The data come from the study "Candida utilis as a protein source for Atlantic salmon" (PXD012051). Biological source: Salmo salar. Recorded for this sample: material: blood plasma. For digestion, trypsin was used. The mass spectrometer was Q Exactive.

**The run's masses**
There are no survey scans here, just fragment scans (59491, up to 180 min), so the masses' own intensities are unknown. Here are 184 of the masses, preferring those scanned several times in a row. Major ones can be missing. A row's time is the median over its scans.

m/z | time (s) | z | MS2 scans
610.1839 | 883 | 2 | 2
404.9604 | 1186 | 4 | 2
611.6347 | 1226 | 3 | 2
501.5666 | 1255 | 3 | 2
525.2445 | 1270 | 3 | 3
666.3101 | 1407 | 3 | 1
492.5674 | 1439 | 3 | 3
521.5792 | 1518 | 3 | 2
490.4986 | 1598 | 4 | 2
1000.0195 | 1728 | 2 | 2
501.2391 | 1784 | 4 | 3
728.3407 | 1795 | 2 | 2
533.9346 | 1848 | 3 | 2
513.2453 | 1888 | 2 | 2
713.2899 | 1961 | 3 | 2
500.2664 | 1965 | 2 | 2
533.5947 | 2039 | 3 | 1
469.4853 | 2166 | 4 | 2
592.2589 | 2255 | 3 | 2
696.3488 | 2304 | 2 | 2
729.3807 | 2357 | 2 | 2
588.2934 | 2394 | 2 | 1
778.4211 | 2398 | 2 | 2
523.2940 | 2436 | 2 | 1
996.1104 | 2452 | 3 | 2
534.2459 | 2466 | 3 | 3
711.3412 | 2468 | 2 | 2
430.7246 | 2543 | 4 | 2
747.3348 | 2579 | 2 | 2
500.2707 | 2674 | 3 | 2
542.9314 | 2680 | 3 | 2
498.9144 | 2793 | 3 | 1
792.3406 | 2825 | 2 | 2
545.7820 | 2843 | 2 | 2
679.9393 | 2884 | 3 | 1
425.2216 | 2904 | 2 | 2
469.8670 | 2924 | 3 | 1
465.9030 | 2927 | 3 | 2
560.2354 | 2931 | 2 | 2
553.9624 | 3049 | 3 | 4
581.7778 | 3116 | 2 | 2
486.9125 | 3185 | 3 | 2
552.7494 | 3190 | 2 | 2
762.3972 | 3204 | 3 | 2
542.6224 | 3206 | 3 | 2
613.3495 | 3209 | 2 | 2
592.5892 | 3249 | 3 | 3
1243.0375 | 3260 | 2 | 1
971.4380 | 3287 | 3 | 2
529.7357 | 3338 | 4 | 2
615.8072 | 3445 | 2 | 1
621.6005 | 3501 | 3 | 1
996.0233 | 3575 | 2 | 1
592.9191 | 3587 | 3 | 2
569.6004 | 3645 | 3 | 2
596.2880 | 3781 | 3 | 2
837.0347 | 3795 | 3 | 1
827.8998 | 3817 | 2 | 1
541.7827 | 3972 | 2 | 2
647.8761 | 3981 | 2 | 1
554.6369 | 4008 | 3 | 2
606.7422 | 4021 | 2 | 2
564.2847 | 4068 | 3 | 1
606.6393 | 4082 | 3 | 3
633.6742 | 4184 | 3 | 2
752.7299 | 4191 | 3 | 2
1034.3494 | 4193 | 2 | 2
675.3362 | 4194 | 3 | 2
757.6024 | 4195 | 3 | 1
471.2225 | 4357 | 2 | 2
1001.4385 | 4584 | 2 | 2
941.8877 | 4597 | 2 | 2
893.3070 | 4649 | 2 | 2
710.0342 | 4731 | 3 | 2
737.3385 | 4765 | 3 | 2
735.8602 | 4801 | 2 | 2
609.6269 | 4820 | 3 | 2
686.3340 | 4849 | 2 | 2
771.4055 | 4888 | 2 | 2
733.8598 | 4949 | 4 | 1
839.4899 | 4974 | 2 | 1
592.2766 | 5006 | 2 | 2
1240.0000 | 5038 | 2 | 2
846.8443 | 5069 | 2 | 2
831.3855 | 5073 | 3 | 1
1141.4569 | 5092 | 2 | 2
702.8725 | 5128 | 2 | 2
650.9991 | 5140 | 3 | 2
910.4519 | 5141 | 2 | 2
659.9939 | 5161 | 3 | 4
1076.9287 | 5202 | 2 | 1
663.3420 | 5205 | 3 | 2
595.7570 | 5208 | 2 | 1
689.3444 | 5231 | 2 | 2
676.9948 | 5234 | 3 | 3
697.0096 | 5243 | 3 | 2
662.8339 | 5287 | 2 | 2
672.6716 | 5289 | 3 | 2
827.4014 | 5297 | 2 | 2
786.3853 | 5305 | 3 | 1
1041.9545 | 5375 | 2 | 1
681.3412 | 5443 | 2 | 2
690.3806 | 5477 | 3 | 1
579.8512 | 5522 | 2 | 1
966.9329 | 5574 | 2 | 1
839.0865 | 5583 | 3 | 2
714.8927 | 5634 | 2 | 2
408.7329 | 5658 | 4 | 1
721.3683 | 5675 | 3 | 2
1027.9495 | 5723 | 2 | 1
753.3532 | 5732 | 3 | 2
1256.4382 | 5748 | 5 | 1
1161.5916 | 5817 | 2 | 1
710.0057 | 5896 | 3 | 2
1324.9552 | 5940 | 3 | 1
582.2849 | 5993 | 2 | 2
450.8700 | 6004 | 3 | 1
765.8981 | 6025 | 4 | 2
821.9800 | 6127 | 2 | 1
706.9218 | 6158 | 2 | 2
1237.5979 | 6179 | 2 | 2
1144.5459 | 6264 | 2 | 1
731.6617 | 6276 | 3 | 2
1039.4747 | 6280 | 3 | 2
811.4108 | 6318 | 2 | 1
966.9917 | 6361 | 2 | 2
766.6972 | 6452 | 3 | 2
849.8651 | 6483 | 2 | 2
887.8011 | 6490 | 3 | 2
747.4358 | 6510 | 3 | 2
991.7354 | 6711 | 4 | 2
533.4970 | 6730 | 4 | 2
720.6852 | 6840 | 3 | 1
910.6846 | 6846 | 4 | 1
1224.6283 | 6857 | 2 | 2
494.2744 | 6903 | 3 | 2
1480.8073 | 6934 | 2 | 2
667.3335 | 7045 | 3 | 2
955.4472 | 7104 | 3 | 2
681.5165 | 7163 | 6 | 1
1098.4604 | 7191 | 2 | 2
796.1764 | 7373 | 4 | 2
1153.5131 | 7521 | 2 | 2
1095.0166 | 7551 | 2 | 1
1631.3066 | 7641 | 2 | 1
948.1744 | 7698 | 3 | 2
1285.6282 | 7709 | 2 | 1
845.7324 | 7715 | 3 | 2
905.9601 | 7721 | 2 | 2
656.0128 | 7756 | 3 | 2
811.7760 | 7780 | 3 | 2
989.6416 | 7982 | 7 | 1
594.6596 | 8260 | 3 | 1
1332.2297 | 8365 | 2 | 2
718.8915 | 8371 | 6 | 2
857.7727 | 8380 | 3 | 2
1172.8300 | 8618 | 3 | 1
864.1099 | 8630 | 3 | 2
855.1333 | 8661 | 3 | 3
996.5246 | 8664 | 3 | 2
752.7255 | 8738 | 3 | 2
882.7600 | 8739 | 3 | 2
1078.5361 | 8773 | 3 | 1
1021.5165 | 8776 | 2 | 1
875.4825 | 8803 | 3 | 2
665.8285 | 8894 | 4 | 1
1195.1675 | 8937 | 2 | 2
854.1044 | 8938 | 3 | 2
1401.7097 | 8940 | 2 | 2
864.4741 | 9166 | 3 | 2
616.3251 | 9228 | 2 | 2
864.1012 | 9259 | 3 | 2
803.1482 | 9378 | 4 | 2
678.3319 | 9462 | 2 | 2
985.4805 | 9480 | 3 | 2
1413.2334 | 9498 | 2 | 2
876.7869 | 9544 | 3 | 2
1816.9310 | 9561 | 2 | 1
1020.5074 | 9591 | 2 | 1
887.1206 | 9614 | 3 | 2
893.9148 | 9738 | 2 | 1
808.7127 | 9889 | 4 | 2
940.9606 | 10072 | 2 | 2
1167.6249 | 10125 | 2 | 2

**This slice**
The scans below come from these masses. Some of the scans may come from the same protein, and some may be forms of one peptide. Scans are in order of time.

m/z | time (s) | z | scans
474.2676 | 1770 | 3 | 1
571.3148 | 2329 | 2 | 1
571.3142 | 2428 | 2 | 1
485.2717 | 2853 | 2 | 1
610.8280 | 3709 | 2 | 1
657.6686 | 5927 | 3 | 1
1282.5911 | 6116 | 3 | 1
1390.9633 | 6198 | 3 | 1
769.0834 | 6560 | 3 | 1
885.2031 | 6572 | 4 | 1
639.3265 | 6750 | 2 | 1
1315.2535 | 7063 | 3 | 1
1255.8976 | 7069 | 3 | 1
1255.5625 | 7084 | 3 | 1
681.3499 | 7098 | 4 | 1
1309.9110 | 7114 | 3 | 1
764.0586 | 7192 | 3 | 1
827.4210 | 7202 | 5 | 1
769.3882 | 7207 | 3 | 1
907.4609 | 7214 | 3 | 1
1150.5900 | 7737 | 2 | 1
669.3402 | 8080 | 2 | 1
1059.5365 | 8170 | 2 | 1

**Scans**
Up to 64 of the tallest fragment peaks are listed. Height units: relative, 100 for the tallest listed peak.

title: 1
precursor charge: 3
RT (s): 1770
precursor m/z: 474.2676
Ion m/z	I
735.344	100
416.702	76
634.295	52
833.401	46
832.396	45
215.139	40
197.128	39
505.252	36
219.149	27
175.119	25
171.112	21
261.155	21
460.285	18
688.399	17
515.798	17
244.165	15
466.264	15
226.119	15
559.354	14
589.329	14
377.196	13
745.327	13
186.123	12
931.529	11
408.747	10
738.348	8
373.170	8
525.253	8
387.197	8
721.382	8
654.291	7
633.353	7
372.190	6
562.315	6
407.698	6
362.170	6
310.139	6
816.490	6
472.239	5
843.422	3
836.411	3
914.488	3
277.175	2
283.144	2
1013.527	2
Fragment annotation: 261.155 -> y2, 460.285 -> y4, 559.354 -> y5, 688.399 -> y6, 816.490 -> y7, 408.747 -> y7²⁺, 931.529 -> y8, 466.264 -> y8²⁺, 515.798 -> y9²⁺, 589.329 -> y10²⁺, 914.488 -> y8-NH3, 372.190 -> b3-H2O, 843.422 -> b7-H2O, 472.239 -> b8-NH3²⁺, 1013.527 -> b9-H2O, 215.139 -> a2, 362.170 -> int FVD, 373.170 -> int DKE
Candidate peptides:
1. EIFVDKEVAKNK isolated at M+1, confident, 99%

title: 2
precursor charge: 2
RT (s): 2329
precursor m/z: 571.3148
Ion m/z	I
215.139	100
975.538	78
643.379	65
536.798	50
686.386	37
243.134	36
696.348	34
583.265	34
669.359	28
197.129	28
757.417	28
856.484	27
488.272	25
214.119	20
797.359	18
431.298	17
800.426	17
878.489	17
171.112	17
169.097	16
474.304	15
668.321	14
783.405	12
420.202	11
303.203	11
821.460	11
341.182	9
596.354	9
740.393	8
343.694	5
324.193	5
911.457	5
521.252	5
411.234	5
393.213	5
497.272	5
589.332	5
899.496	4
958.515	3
Fragment annotation: 303.203 -> y3, 474.304 -> y4, 589.332 -> y5, 686.386 -> y6, 343.694 -> y6²⁺, 800.426 -> y7, 899.496 -> y8, 243.134 -> b2, 668.321 -> b6, 669.359 -> y6-NH3, 783.405 -> y7-NH3, 324.193 -> b3-H2O, 215.139 -> a2
Candidate peptides:
1. EIVNPDK(carb)GVK, fairly confident, 90%

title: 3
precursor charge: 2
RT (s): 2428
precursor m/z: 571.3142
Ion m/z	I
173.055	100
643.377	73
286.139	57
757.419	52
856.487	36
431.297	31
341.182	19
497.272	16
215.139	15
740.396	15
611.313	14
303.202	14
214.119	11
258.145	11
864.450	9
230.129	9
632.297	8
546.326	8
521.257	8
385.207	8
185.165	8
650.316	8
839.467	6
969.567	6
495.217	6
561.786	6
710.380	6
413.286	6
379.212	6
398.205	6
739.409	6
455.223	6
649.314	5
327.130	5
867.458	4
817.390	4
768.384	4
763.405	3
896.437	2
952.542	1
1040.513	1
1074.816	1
Fragment annotation: 303.202 -> y3, 431.297 -> y4, 546.326 -> y5, 643.377 -> y6, 757.419 -> y7, 379.212 -> y7²⁺, 856.487 -> y8, 969.567 -> y9, 173.055 -> b1, 286.139 -> b2, 385.207 -> b3, 896.437 -> b8, 413.286 -> y4-H2O, 739.409 -> y7-H2O, 740.396 -> y7-NH3, 839.467 -> y8-NH3, 952.542 -> y9-NH3, 258.145 -> a2, 214.119 -> int VN, 327.130 -> int NPD, 341.182 -> int PDK, 398.205 -> int PDKG, 455.223 -> int NPDK, 497.272 -> int PDKGV
Candidate peptides:
1. (carb)-EIVNPDKGVK, fairly confident, 90%

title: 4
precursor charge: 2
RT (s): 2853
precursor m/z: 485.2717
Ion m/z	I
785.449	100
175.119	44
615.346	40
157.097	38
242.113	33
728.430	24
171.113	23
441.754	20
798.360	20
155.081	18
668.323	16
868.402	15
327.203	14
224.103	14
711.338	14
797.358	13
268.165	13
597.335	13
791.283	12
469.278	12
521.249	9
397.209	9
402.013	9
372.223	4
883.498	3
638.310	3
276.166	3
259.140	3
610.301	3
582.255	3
Fragment annotation: 175.119 -> y1, 276.166 -> y2, 615.346 -> y5, 728.430 -> y6, 785.449 -> y7, 441.754 -> y8²⁺, 242.113 -> b3, 259.140 -> y2-NH3, 372.223 -> y3-NH3, 469.278 -> y4-NH3, 597.335 -> y5-H2O, 224.103 -> b3-H2O, 157.097 -> a2, 155.081 -> int PG, 171.113 -> int GL, 268.165 -> int PGL, 397.209 -> int PGLE
Candidate peptides:
1. SPGLEPLTR, confident, 99%

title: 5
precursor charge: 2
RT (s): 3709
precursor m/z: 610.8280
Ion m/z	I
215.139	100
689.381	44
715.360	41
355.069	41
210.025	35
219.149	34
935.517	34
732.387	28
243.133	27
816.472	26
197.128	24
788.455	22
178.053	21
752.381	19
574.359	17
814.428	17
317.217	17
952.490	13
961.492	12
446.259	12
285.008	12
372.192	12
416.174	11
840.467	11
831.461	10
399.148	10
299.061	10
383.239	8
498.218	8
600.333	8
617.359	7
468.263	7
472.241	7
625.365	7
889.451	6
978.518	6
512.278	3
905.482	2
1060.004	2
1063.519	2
Fragment annotation: 317.217 -> y3, 446.259 -> y4, 617.359 -> y5, 732.387 -> y6, 831.461 -> y7, 978.518 -> y8, 243.133 -> b2, 600.333 -> y5-NH3, 715.360 -> y6-NH3, 814.428 -> y7-NH3, 961.492 -> y8-NH3, 372.192 -> b3-H2O, 215.139 -> a2, 416.174 -> int DK(carb)E
Candidate peptides:
1. EIFVDK(carb)EVAK, fairly confident, 85%
2. something unlisted, doubtful, 15%

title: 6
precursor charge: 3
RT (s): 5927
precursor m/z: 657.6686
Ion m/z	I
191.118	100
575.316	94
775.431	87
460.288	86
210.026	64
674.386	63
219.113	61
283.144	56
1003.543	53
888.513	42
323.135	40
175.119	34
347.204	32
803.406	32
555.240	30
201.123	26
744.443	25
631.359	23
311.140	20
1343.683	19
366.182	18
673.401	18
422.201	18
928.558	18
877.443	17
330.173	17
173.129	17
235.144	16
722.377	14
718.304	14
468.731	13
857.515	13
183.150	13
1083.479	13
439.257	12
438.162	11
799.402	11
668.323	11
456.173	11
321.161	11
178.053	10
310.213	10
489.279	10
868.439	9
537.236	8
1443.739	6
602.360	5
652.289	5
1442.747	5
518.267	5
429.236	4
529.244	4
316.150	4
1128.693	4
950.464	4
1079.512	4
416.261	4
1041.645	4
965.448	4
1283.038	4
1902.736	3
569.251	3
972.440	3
Fragment annotation: 175.119 -> y1, 347.204 -> y3, 460.288 -> y4, 575.316 -> y5, 674.386 -> y6, 775.431 -> y7, 888.513 -> y8, 1003.543 -> y9, 1343.683 -> y12, 1442.747 -> y13, 803.406 -> y14²⁺, 219.113 -> b2, 366.182 -> b3, 529.244 -> b4, 1083.479 -> b9, 868.439 -> y15-NH3²⁺, 191.118 -> a2, 173.129 -> int TV-CO, 201.123 -> int TV, 283.144 -> int FY-CO, 311.140 -> int FY, 316.150 -> int TVD, 429.236 -> int DLTV, 456.173 -> int D(-h2o)DKD, 1443.739 -> y13 iso1
Candidate peptides:
1. AFFYVD(-h2o)DKDLTVDITAR, tentative, 45%
2. AFFYVDD(-h2o)KDLTVDITAR, tentative, 45%
3. something unlisted, doubtful, 10%
Localization is not certain.

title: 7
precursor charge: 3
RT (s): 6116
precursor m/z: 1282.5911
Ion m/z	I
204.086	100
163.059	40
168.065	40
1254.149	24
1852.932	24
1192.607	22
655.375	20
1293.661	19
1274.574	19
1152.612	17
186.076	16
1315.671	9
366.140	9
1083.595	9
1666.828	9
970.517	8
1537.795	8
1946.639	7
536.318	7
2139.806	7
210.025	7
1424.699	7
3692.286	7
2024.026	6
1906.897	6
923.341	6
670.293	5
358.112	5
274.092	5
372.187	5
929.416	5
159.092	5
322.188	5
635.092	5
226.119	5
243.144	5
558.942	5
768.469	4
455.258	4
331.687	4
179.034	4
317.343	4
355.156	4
Fragment annotation: 322.188 -> y2, 536.318 -> y4, 243.144 -> b2, 372.187 -> b3, 655.375 -> b6, 970.517 -> b9, 1083.595 -> b10, 226.119 -> b2-NH3, 355.156 -> b3-NH3, 1852.932 -> b17-NH3, 168.065 -> HexNAc-2H2O, 186.076 -> HexNAc-H2O, 204.086 -> HexNAc, 366.140 -> HexHexNAc, 1152.612 -> Y0²⁺, 1254.149 -> Y1²⁺
Candidate peptides:
1. NKEIAVSVEIMTPEN(HexNAc2Hex7)ITIFR isolated at M+1, fairly confident, 90%

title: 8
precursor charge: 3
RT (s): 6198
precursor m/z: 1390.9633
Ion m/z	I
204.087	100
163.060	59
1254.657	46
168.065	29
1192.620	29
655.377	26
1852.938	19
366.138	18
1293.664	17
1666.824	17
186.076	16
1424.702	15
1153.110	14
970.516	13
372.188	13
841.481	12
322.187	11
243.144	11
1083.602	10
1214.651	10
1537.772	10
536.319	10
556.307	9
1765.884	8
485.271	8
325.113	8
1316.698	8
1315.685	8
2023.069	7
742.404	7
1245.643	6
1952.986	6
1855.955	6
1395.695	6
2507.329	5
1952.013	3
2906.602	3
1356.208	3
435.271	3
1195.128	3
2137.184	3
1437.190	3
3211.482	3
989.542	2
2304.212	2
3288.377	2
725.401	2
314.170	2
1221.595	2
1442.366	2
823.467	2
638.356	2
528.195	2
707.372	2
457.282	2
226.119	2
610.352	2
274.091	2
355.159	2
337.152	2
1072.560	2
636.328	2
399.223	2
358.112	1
Fragment annotation: 322.187 -> y2, 435.271 -> y3, 536.319 -> y4, 989.542 -> y8, 243.144 -> b2, 372.188 -> b3, 485.271 -> b4, 556.307 -> b5, 655.377 -> b6, 742.404 -> b7, 841.481 -> b8, 970.516 -> b9, 1083.602 -> b10, 1214.651 -> b11, 1315.685 -> b12, 1316.698 -> y11-H2O, 226.119 -> b2-NH3, 355.159 -> b3-NH3, 638.356 -> b6-NH3, 823.467 -> b8-H2O, 1852.938 -> b17-NH3, 168.065 -> HexNAc-2H2O, 186.076 -> HexNAc-H2O, 204.087 -> HexNAc, 366.138 -> HexHexNAc, 528.195 -> Hex2HexNAc, 2304.212 -> Y0, 2507.329 -> Y1, 314.170 -> int EIA
Candidate peptides:
1. NKEIAVSVEIMTPEN(HexNAc2Hex9)ITIFR isolated at M+2, fairly confident, 90%

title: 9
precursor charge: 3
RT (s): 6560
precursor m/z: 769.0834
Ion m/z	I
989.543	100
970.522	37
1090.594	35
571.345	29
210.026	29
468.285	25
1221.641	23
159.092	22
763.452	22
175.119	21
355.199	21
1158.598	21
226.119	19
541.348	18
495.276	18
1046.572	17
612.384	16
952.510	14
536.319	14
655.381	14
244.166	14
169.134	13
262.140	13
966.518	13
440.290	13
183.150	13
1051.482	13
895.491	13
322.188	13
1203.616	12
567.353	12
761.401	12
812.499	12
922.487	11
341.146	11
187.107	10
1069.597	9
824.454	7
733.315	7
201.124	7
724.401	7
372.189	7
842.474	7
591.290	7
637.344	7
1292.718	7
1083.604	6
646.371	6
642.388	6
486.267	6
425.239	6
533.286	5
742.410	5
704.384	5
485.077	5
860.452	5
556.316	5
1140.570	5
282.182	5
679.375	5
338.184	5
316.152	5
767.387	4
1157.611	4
Fragment annotation: 175.119 -> y1, 322.188 -> y2, 536.319 -> y4, 763.452 -> y6, 989.543 -> y8, 495.276 -> y8²⁺, 1090.594 -> y9, 1221.641 -> y10, 372.189 -> b3, 556.316 -> b5, 655.381 -> b6, 742.410 -> b7, 970.522 -> b9, 1083.604 -> b10, 486.267 -> y8-H2O²⁺, 1203.616 -> y10-H2O, 226.119 -> b2-NH3, 724.401 -> b7-H2O, 824.454 -> b8-NH3, 952.510 -> b9-H2O, 187.107 -> int VS, 316.152 -> int SVE, 341.146 -> int PEN
Candidate peptides:
1. NKEIAVSVEIMTPENITIFR isolated at M+1, confident, 99%

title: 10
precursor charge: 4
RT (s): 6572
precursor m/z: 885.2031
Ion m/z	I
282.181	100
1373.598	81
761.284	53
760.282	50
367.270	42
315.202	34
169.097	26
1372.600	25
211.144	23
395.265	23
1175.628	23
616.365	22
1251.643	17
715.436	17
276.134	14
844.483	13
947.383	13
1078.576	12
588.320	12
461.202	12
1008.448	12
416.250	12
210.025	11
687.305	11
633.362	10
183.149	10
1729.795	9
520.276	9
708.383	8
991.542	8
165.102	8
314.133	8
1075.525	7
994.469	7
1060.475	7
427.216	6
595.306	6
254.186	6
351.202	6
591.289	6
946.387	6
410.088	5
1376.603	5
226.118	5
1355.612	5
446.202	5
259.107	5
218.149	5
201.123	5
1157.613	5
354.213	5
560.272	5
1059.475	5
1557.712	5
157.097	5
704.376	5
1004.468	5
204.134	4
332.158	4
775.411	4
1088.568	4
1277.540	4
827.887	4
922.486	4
Fragment annotation: 218.149 -> y2, 315.202 -> y3, 416.250 -> y4, 616.365 -> y6, 715.436 -> y7, 844.483 -> y8, 991.542 -> y9, 1078.576 -> y10, 1175.628 -> y11, 588.320 -> y11²⁺, 276.134 -> b2, 1729.795 -> b15, 201.123 -> y2-NH3, 1157.613 -> y11-H2O, 259.107 -> b2-NH3, 446.202 -> b4-H2O, 332.158 -> int PSF, 354.213 -> int PQK, 461.202 -> int PSFE, 520.276 -> int VKEY, 560.272 -> int PSFEV
Candidate peptides:
1. FQSTPQKTFSSDFEVKEYVLPSFEVSLTPAK isolated at M+1, leaning, 80%
2. FQSTPQ(deam)KTFSSDFEVKEYVLPSFEVSLTPAK, doubtful, 10%
Either deamidation, or the instrument picked a heavier isotope.

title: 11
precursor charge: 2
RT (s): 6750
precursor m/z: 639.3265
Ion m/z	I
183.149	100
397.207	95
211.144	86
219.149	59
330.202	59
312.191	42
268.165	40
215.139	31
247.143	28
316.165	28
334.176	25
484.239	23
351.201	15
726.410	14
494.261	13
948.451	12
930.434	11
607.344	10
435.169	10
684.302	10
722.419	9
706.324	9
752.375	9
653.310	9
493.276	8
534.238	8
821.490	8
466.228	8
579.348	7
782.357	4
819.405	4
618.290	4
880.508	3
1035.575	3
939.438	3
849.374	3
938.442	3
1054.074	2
Fragment annotation: 330.202 -> y3, 726.410 -> y7, 247.143 -> b2, 334.176 -> b3, 706.324 -> b7, 819.405 -> b8, 948.451 -> b9, 215.139 -> y2-H2O, 312.191 -> y3-H2O, 316.165 -> b3-H2O, 534.238 -> b5-H2O, 930.434 -> b9-H2O, 219.149 -> a2, 183.149 -> int PL-CO, 211.144 -> int PL, 268.165 -> int PGL, 397.207 -> int PGLE, 494.261 -> int PGLEP, 607.344 -> int PGLEPL
Candidate peptides:
1. VFSMSPGLEPLT, confident, 99%

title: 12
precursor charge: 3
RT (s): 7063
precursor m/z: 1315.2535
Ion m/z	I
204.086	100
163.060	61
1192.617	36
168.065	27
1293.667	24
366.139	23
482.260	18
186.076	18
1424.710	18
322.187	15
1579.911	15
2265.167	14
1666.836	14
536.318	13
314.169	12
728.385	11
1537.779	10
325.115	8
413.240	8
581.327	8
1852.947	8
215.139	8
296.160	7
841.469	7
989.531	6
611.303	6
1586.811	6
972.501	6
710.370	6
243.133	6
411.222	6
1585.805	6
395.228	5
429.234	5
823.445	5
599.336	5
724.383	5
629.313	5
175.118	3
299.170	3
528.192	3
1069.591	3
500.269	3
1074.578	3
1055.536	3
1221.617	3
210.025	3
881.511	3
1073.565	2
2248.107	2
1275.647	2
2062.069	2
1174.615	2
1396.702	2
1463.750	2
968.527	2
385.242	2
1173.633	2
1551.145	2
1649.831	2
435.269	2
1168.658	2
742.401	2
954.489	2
Fragment annotation: 175.118 -> y1, 322.187 -> y2, 435.269 -> y3, 536.318 -> y4, 989.531 -> y8, 1221.617 -> y10, 1463.750 -> y12, 1649.831 -> y14, 243.133 -> b2, 314.169 -> b3, 413.240 -> b4, 500.269 -> b5, 599.336 -> b6, 728.385 -> b7, 841.469 -> b8, 972.501 -> b9, 1073.565 -> b10, 296.160 -> b3-H2O, 395.228 -> b4-H2O, 482.260 -> b5-H2O, 581.327 -> b6-H2O, 710.370 -> b7-H2O, 823.445 -> b8-H2O, 954.489 -> b9-H2O, 1055.536 -> b10-H2O, 215.139 -> a2, 385.242 -> a4, 168.065 -> HexNAc-2H2O, 186.076 -> HexNAc-H2O, 204.086 -> HexNAc, 366.139 -> HexHexNAc, 528.192 -> Hex2HexNAc, 2062.069 -> Y0, 2265.167 -> Y1, 429.234 -> int SVEI
Candidate peptides:
1. EIAVSVEIMTPENITIFR with an N-glycan of about 1882 Da, composition not settled, fairly confident, 90%

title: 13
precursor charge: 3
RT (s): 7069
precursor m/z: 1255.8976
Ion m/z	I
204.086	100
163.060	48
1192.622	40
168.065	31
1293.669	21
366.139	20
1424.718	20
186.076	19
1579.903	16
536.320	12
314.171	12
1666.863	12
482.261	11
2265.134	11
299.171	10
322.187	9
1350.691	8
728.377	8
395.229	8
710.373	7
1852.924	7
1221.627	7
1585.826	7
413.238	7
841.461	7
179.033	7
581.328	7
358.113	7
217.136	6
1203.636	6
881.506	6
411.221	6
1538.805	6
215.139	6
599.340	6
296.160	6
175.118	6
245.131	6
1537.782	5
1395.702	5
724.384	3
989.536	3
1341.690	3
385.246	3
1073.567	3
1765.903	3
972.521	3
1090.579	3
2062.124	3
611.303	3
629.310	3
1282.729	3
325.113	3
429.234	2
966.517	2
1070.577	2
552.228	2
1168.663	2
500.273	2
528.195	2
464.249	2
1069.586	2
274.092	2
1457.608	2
Fragment annotation: 175.118 -> y1, 322.187 -> y2, 536.320 -> y4, 989.536 -> y8, 1090.579 -> y9, 1221.627 -> y10, 314.171 -> b3, 413.238 -> b4, 500.273 -> b5, 599.340 -> b6, 728.377 -> b7, 841.461 -> b8, 972.521 -> b9, 1073.567 -> b10, 1203.636 -> y10-H2O, 296.160 -> b3-H2O, 395.229 -> b4-H2O, 482.261 -> b5-H2O, 581.328 -> b6-H2O, 710.373 -> b7-H2O, 1395.702 -> b13-H2O, 215.139 -> a2, 385.246 -> a4, 168.065 -> HexNAc-2H2O, 186.076 -> HexNAc-H2O, 204.086 -> HexNAc, 366.139 -> HexHexNAc, 528.195 -> Hex2HexNAc, 2062.124 -> Y0, 2265.134 -> Y1, 217.136 -> int IM-CO, 245.131 -> int IM, 429.234 -> int SVEI
Candidate peptides:
1. EIAVSVEIMTPEN(HexNAc2Hex8)ITIFR isolated at M+1, fairly confident, 90%

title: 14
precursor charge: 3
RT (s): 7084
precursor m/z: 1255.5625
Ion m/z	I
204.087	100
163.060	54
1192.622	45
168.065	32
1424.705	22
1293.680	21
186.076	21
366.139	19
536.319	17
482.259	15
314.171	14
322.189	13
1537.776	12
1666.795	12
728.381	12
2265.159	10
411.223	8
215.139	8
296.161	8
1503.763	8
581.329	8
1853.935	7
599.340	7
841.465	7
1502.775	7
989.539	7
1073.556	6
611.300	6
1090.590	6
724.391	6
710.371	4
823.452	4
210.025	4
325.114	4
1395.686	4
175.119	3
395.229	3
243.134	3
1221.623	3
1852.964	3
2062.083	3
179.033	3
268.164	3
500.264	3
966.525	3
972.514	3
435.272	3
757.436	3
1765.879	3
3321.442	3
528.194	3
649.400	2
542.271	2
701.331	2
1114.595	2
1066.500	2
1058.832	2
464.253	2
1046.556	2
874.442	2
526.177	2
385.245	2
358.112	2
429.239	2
Fragment annotation: 175.119 -> y1, 322.189 -> y2, 435.272 -> y3, 536.319 -> y4, 649.400 -> y5, 989.539 -> y8, 1090.590 -> y9, 1221.623 -> y10, 243.134 -> b2, 314.171 -> b3, 599.340 -> b6, 728.381 -> b7, 841.465 -> b8, 972.514 -> b9, 1073.556 -> b10, 296.161 -> b3-H2O, 395.229 -> b4-H2O, 482.259 -> b5-H2O, 581.329 -> b6-H2O, 710.371 -> b7-H2O, 823.452 -> b8-H2O, 1395.686 -> b13-H2O, 215.139 -> a2, 168.065 -> HexNAc-2H2O, 186.076 -> HexNAc-H2O, 204.087 -> HexNAc, 366.139 -> HexHexNAc, 528.194 -> Hex2HexNAc, 2062.083 -> Y0, 2265.159 -> Y1
Candidate peptides:
1. EIAVSVEIMTPEN(HexNAc2Hex8)ITIFR, fairly confident, 90%

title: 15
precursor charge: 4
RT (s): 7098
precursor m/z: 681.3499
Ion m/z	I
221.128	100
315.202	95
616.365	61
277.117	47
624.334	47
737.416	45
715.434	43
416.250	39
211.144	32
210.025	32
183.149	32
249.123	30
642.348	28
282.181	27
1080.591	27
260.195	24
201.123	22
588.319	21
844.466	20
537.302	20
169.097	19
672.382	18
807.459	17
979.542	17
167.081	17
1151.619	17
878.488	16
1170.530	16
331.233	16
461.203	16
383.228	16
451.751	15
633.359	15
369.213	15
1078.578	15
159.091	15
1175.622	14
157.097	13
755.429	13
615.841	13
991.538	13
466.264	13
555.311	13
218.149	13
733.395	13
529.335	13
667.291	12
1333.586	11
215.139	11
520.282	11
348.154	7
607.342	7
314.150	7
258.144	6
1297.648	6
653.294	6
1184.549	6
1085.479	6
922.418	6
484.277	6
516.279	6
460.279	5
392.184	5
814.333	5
Fragment annotation: 218.149 -> y2, 315.202 -> y3, 416.250 -> y4, 529.335 -> y5, 616.365 -> y6, 715.434 -> y7, 844.466 -> y8, 991.538 -> y9, 1078.578 -> y10, 1175.622 -> y11, 588.319 -> y11²⁺, 249.123 -> b2, 814.333 -> b7, 1170.530 -> b10, 1333.586 -> b11, 667.291 -> b11²⁺, 201.123 -> y2-NH3, 221.128 -> a2, 169.097 -> int PA, 183.149 -> int LP-CO, 211.144 -> int LP, 215.139 -> int LT, 258.144 -> int KE, 277.117 -> int FE, 383.228 -> int LTPA, 461.203 -> int PSFE
Candidate peptides:
1. TFSSDFEVKEYVLPSFEVSLTPAK isolated at M+2, confident, 99%

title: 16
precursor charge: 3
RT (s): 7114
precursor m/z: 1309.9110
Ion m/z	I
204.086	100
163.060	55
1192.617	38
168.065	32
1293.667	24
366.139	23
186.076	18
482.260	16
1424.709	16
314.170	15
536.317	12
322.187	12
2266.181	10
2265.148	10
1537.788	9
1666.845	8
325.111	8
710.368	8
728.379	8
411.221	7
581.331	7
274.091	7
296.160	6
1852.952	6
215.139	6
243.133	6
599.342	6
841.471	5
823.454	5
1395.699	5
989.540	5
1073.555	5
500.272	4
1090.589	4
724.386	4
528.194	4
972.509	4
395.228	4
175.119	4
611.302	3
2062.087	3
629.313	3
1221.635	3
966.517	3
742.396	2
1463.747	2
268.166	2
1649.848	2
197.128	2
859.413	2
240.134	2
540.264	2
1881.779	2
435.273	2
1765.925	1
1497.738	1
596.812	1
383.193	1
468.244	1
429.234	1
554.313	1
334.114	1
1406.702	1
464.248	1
Fragment annotation: 175.119 -> y1, 322.187 -> y2, 435.273 -> y3, 536.317 -> y4, 989.540 -> y8, 1090.589 -> y9, 1221.635 -> y10, 1463.747 -> y12, 1649.848 -> y14, 243.133 -> b2, 314.170 -> b3, 500.272 -> b5, 599.342 -> b6, 728.379 -> b7, 841.471 -> b8, 972.509 -> b9, 1073.555 -> b10, 296.160 -> b3-H2O, 395.228 -> b4-H2O, 482.260 -> b5-H2O, 581.331 -> b6-H2O, 710.368 -> b7-H2O, 823.454 -> b8-H2O, 1395.699 -> b13-H2O, 215.139 -> a2, 168.065 -> HexNAc-2H2O, 186.076 -> HexNAc-H2O, 204.086 -> HexNAc, 366.139 -> HexHexNAc, 528.194 -> Hex2HexNAc, 2062.087 -> Y0, 2265.148 -> Y1, 429.234 -> int SVEI
Candidate peptides:
1. EIAVSVEIMTPEN(HexNAc2Hex9)ITIFR isolated at M+1, fairly confident, 90%

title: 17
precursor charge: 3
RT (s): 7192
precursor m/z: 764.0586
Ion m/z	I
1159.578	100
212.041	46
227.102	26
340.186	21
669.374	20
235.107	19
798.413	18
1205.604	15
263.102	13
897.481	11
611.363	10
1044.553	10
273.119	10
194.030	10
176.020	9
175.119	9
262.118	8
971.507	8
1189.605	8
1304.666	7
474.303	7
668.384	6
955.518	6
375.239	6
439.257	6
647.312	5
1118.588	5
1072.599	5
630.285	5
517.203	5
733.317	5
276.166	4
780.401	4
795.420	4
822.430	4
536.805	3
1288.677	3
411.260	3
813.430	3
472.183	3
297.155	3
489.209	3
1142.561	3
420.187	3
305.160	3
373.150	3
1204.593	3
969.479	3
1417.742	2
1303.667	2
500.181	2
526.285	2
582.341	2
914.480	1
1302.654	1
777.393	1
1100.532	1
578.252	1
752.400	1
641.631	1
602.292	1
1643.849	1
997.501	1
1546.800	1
Fragment annotation: 175.119 -> y1, 276.166 -> y2, 375.239 -> y3, 474.303 -> y4, 611.363 -> y5, 813.430 -> y6, 914.480 -> y7, 971.507 -> y8, 1205.604 -> y10, 1304.666 -> y11, 1417.742 -> y12, 1546.800 -> y13, 1643.849 -> y14, 822.430 -> y14²⁺, 273.119 -> b3, 420.187 -> b4, 647.312 -> b6, 795.420 -> y6-H2O, 517.203 -> b5-NH3, 630.285 -> b6-NH3, 340.186 -> int LPE, 439.257 -> int PEIV, 526.285 -> int PEIVS
Candidate peptides:
1. SGQFNLPEIVSFGTW(ox)HVVTR, leaning, 75%
2. something unlisted, doubtful, 25%

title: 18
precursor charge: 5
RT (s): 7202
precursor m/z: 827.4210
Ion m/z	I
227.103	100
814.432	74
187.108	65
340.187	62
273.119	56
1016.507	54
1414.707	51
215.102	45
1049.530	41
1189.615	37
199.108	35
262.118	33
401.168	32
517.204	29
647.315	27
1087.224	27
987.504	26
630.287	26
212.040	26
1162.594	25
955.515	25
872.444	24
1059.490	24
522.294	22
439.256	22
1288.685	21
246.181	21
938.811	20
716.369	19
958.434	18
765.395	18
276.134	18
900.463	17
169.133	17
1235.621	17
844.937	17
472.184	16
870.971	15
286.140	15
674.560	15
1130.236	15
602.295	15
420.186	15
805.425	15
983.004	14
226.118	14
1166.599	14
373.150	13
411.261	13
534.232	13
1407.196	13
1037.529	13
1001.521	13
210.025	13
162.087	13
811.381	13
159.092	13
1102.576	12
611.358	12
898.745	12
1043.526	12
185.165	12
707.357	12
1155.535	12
Fragment annotation: 246.181 -> y2, 522.294 -> y4, 811.381 -> y7, 958.434 -> y8, 1059.490 -> y9, 707.357 -> y12²⁺, 1166.599 -> y20²⁺, 1407.196 -> y24²⁺, 987.504 -> y25³⁺, 1016.507 -> y26³⁺, 1049.530 -> y27³⁺, 1087.224 -> y28³⁺, 1130.236 -> y29³⁺, 1162.594 -> y30³⁺, 273.119 -> b3, 420.186 -> b4, 534.232 -> b5, 647.315 -> b6, 517.204 -> b5-NH3, 630.287 -> b6-NH3, 286.140 -> int STP, 340.187 -> int LPE, 439.256 -> int PEIV, 159.092 -> immonium W
Candidate peptides:
1. SGQFNLPEIVSFGTWHVVTRFQSTPQ(deam)KTFSSDFEVK isolated at M+1, tentative, 55%
2. SGQFNLPEIVSFGTWHVVTRFQSTPQKTFSSDFEVK isolated at M+2, doubtful, 25%
3. SGQFNLPEIVSFGTWHVVTRFQ(deam)STPQKTFSSDFEVK isolated at M+1, doubtful, 5%
Either deamidation, or the instrument picked a heavier isotope.

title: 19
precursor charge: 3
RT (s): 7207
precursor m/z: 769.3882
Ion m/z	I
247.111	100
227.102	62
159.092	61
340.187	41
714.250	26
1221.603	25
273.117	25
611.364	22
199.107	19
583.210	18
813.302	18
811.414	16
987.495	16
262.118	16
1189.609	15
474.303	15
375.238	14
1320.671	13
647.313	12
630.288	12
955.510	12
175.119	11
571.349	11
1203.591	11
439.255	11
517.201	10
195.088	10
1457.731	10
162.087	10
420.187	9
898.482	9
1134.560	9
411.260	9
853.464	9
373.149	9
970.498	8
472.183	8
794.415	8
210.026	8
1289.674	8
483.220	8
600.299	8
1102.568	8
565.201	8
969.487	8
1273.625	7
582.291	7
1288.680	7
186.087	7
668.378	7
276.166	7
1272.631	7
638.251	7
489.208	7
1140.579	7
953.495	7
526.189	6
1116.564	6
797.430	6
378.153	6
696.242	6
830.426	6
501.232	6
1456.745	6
Fragment annotation: nothing assigned
Candidate peptides: no reliable match

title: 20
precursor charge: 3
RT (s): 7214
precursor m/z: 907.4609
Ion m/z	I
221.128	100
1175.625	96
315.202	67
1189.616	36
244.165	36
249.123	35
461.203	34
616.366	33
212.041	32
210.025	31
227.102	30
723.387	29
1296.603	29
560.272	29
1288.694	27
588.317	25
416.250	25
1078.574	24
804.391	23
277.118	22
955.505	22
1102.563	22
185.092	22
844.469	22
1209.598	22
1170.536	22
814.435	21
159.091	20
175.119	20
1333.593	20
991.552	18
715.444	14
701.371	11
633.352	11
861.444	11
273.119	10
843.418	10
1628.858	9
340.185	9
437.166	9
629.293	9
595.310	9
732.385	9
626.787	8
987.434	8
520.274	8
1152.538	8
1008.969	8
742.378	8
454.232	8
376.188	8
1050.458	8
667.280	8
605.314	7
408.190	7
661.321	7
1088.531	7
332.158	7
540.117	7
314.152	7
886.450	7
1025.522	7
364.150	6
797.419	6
Fragment annotation: 315.202 -> y3, 416.250 -> y4, 616.366 -> y6, 715.444 -> y7, 844.469 -> y8, 991.552 -> y9, 1078.574 -> y10, 1175.625 -> y11, 588.317 -> y11²⁺, 1288.694 -> y12, 249.123 -> b2, 1170.536 -> b10, 1333.593 -> b11, 667.280 -> b6-H2O, 1152.538 -> b10-H2O, 221.128 -> a2, 185.092 -> int PS, 277.118 -> int FE, 314.152 -> int PSF-H2O, 332.158 -> int PSF, 364.150 -> int SFE, 376.188 -> int FEV, 437.166 -> int FSSD, 461.203 -> int PSFE, 520.274 -> int VKEY, 560.272 -> int PSFEV
Candidate peptides:
1. TFSSDFEVKEYVLPSFEVSLTPAK, confident, 99%

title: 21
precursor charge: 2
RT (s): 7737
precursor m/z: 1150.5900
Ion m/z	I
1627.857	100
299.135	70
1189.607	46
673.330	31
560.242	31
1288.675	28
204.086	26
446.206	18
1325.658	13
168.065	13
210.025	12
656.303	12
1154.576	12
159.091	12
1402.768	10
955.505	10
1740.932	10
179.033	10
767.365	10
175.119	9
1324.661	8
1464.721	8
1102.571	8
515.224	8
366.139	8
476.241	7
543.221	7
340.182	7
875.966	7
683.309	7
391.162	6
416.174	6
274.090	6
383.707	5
Fragment annotation: 175.119 -> y1, 955.505 -> y8, 1102.571 -> y9, 1189.607 -> y10, 1288.675 -> y11, 1627.857 -> y14, 1740.932 -> y15, 299.135 -> b3, 446.206 -> b4, 560.242 -> b5, 673.330 -> b6, 543.221 -> b5-NH3, 656.303 -> b6-NH3, 159.091 -> immonium W
Candidate peptides:
1. (+26)-SGQFNLPEIVSFGTWHVVTR, doubtful, 35%
2. something unlisted, leaning, 65%

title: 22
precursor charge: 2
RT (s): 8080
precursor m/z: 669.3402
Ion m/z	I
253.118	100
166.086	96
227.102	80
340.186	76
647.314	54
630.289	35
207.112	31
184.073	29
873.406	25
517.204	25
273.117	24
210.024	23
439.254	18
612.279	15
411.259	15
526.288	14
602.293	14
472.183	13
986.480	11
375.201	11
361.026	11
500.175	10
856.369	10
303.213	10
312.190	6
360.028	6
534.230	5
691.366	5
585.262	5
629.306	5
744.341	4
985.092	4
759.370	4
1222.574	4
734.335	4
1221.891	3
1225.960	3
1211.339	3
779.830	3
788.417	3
Fragment annotation: 166.086 -> y1, 253.118 -> y2, 691.366 -> y6, 273.117 -> b3, 534.230 -> b5, 647.314 -> b6, 873.406 -> b8, 517.204 -> b5-NH3, 629.306 -> b6-H2O, 630.289 -> b6-NH3, 227.102 -> int PE, 340.186 -> int LPE, 375.201 -> int FNL, 439.254 -> int PEIV, 526.288 -> int PEIVS
Candidate peptides:
1. SGQFNLPEIVSF, confident, 99%

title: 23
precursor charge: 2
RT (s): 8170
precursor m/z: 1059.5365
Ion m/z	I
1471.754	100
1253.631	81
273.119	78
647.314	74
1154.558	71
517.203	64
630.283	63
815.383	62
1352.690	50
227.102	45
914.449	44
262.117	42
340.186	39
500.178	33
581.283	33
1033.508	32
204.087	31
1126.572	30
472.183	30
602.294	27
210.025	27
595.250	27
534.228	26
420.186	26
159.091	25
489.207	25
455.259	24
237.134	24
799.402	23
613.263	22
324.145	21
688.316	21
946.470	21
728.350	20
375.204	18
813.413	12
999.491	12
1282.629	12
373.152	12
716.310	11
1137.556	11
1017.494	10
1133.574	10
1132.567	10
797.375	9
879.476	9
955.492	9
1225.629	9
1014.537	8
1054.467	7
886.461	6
Compared with scan 22, the neutral mass is about 780.39 Da heavier. Recurring here: scan 22's b3, b5 and b6. Shifted by that mass: that scan's y1 to 946.470 (y8 here), y2 to 1033.508 (y9 here), y6 to 1471.754 (y13 here).
Fragment annotation: 455.259 -> y4, 799.402 -> y7, 946.470 -> y8, 1033.508 -> y9, 1132.567 -> y10, 1471.754 -> y13, 273.119 -> b3, 420.186 -> b4, 534.228 -> b5, 647.314 -> b6, 517.203 -> b5-NH3, 630.283 -> b6-NH3, 340.186 -> int LPE, 159.091 -> immonium W, 1133.574 -> y10 iso1
Candidate peptides:
1. SGQFNLPEIVSFGTWHVVT, confident, 99%

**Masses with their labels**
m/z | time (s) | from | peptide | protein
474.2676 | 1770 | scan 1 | EIFVDKEVAKNK isolated at M+1 | Complement C3 (A0A1S3QRL5)
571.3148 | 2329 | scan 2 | EIVNPDK(carb)GVK | Complement C3 (A0A1S3QRL5)
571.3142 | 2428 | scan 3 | (carb)-EIVNPDKGVK | Complement C3 (A0A1S3QRL5)
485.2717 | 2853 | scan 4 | SPGLEPLTR | Complement C3 (A0A1S3QRL5)
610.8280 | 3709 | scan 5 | EIFVDK(carb)EVAK | Complement C3 (A0A1S3QRL5)
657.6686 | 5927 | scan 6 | AFFYVD(-h2o)DKDLTVDITAR (site uncertain) | Complement C3 (A0A1S3QRL5)
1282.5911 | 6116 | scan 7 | NKEIAVSVEIMTPEN(HexNAc2Hex7)ITIFR isolated at M+1 | Complement C3 (A0A1S3QRL5)
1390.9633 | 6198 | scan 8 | NKEIAVSVEIMTPEN(HexNAc2Hex9)ITIFR isolated at M+2 | Complement C3 (A0A1S3QRL5)
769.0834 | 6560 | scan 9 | NKEIAVSVEIMTPENITIFR isolated at M+1 | Complement C3 (A0A1S3QRL5)
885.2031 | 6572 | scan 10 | FQSTPQKTFSSDFEVKEYVLPSFEVSLTPAK isolated at M+1 (uncertain) | Complement C3 (A0A1S3QRL5)
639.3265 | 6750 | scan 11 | VFSMSPGLEPLT | Complement C3 (A0A1S3QRL5)
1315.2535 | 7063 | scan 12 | EIAVSVEIMTPENITIFR carrying about 1882 Da of N-glycan of unsettled composition | Complement C3 (A0A1S3QRL5)
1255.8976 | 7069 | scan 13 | EIAVSVEIMTPEN(HexNAc2Hex8)ITIFR isolated at M+1 | Complement C3 (A0A1S3QRL5)
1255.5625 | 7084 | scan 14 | EIAVSVEIMTPEN(HexNAc2Hex8)ITIFR | Complement C3 (A0A1S3QRL5)
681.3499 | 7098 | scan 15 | TFSSDFEVKEYVLPSFEVSLTPAK isolated at M+2 | Complement C3 (A0A1S3QRL5)
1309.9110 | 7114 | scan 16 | EIAVSVEIMTPEN(HexNAc2Hex9)ITIFR isolated at M+1 | Complement C3 (A0A1S3QRL5)
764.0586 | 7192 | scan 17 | SGQFNLPEIVSFGTW(ox)HVVTR (uncertain) | Complement C3 (A0A1S3QRL5), if the peptide is right
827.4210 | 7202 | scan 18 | SGQFNLPEIVSFGTWHVVTRFQSTPQ(deam)KTFSSDFEVK isolated at M+1 (uncertain) | Complement C3 (A0A1S3QRL5)
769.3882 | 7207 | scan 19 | unknown | -
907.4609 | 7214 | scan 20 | TFSSDFEVKEYVLPSFEVSLTPAK | Complement C3 (A0A1S3QRL5)
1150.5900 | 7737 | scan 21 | (+26)-SGQFNLPEIVSFGTWHVVTR (only a guess) | Complement C3 (A0A1S3QRL5), if the peptide is right
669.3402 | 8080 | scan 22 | SGQFNLPEIVSF | Complement C3 (A0A1S3QRL5)
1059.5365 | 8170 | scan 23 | SGQFNLPEIVSFGTWHVVT | Complement C3 (A0A1S3QRL5)

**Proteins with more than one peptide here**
- Scans 1, 2, 3, 4, 5, 6, 7, 8, 9, 10, 11, 12, 13, 14, 15, 16, 18, 20, 22 and 23: 13 peptides of Complement C3 (LOC106595495, A0A1S3QRL5). These scans cover residues 152-272 of its 1664 residues. Scans 17 and 21 may belong here too.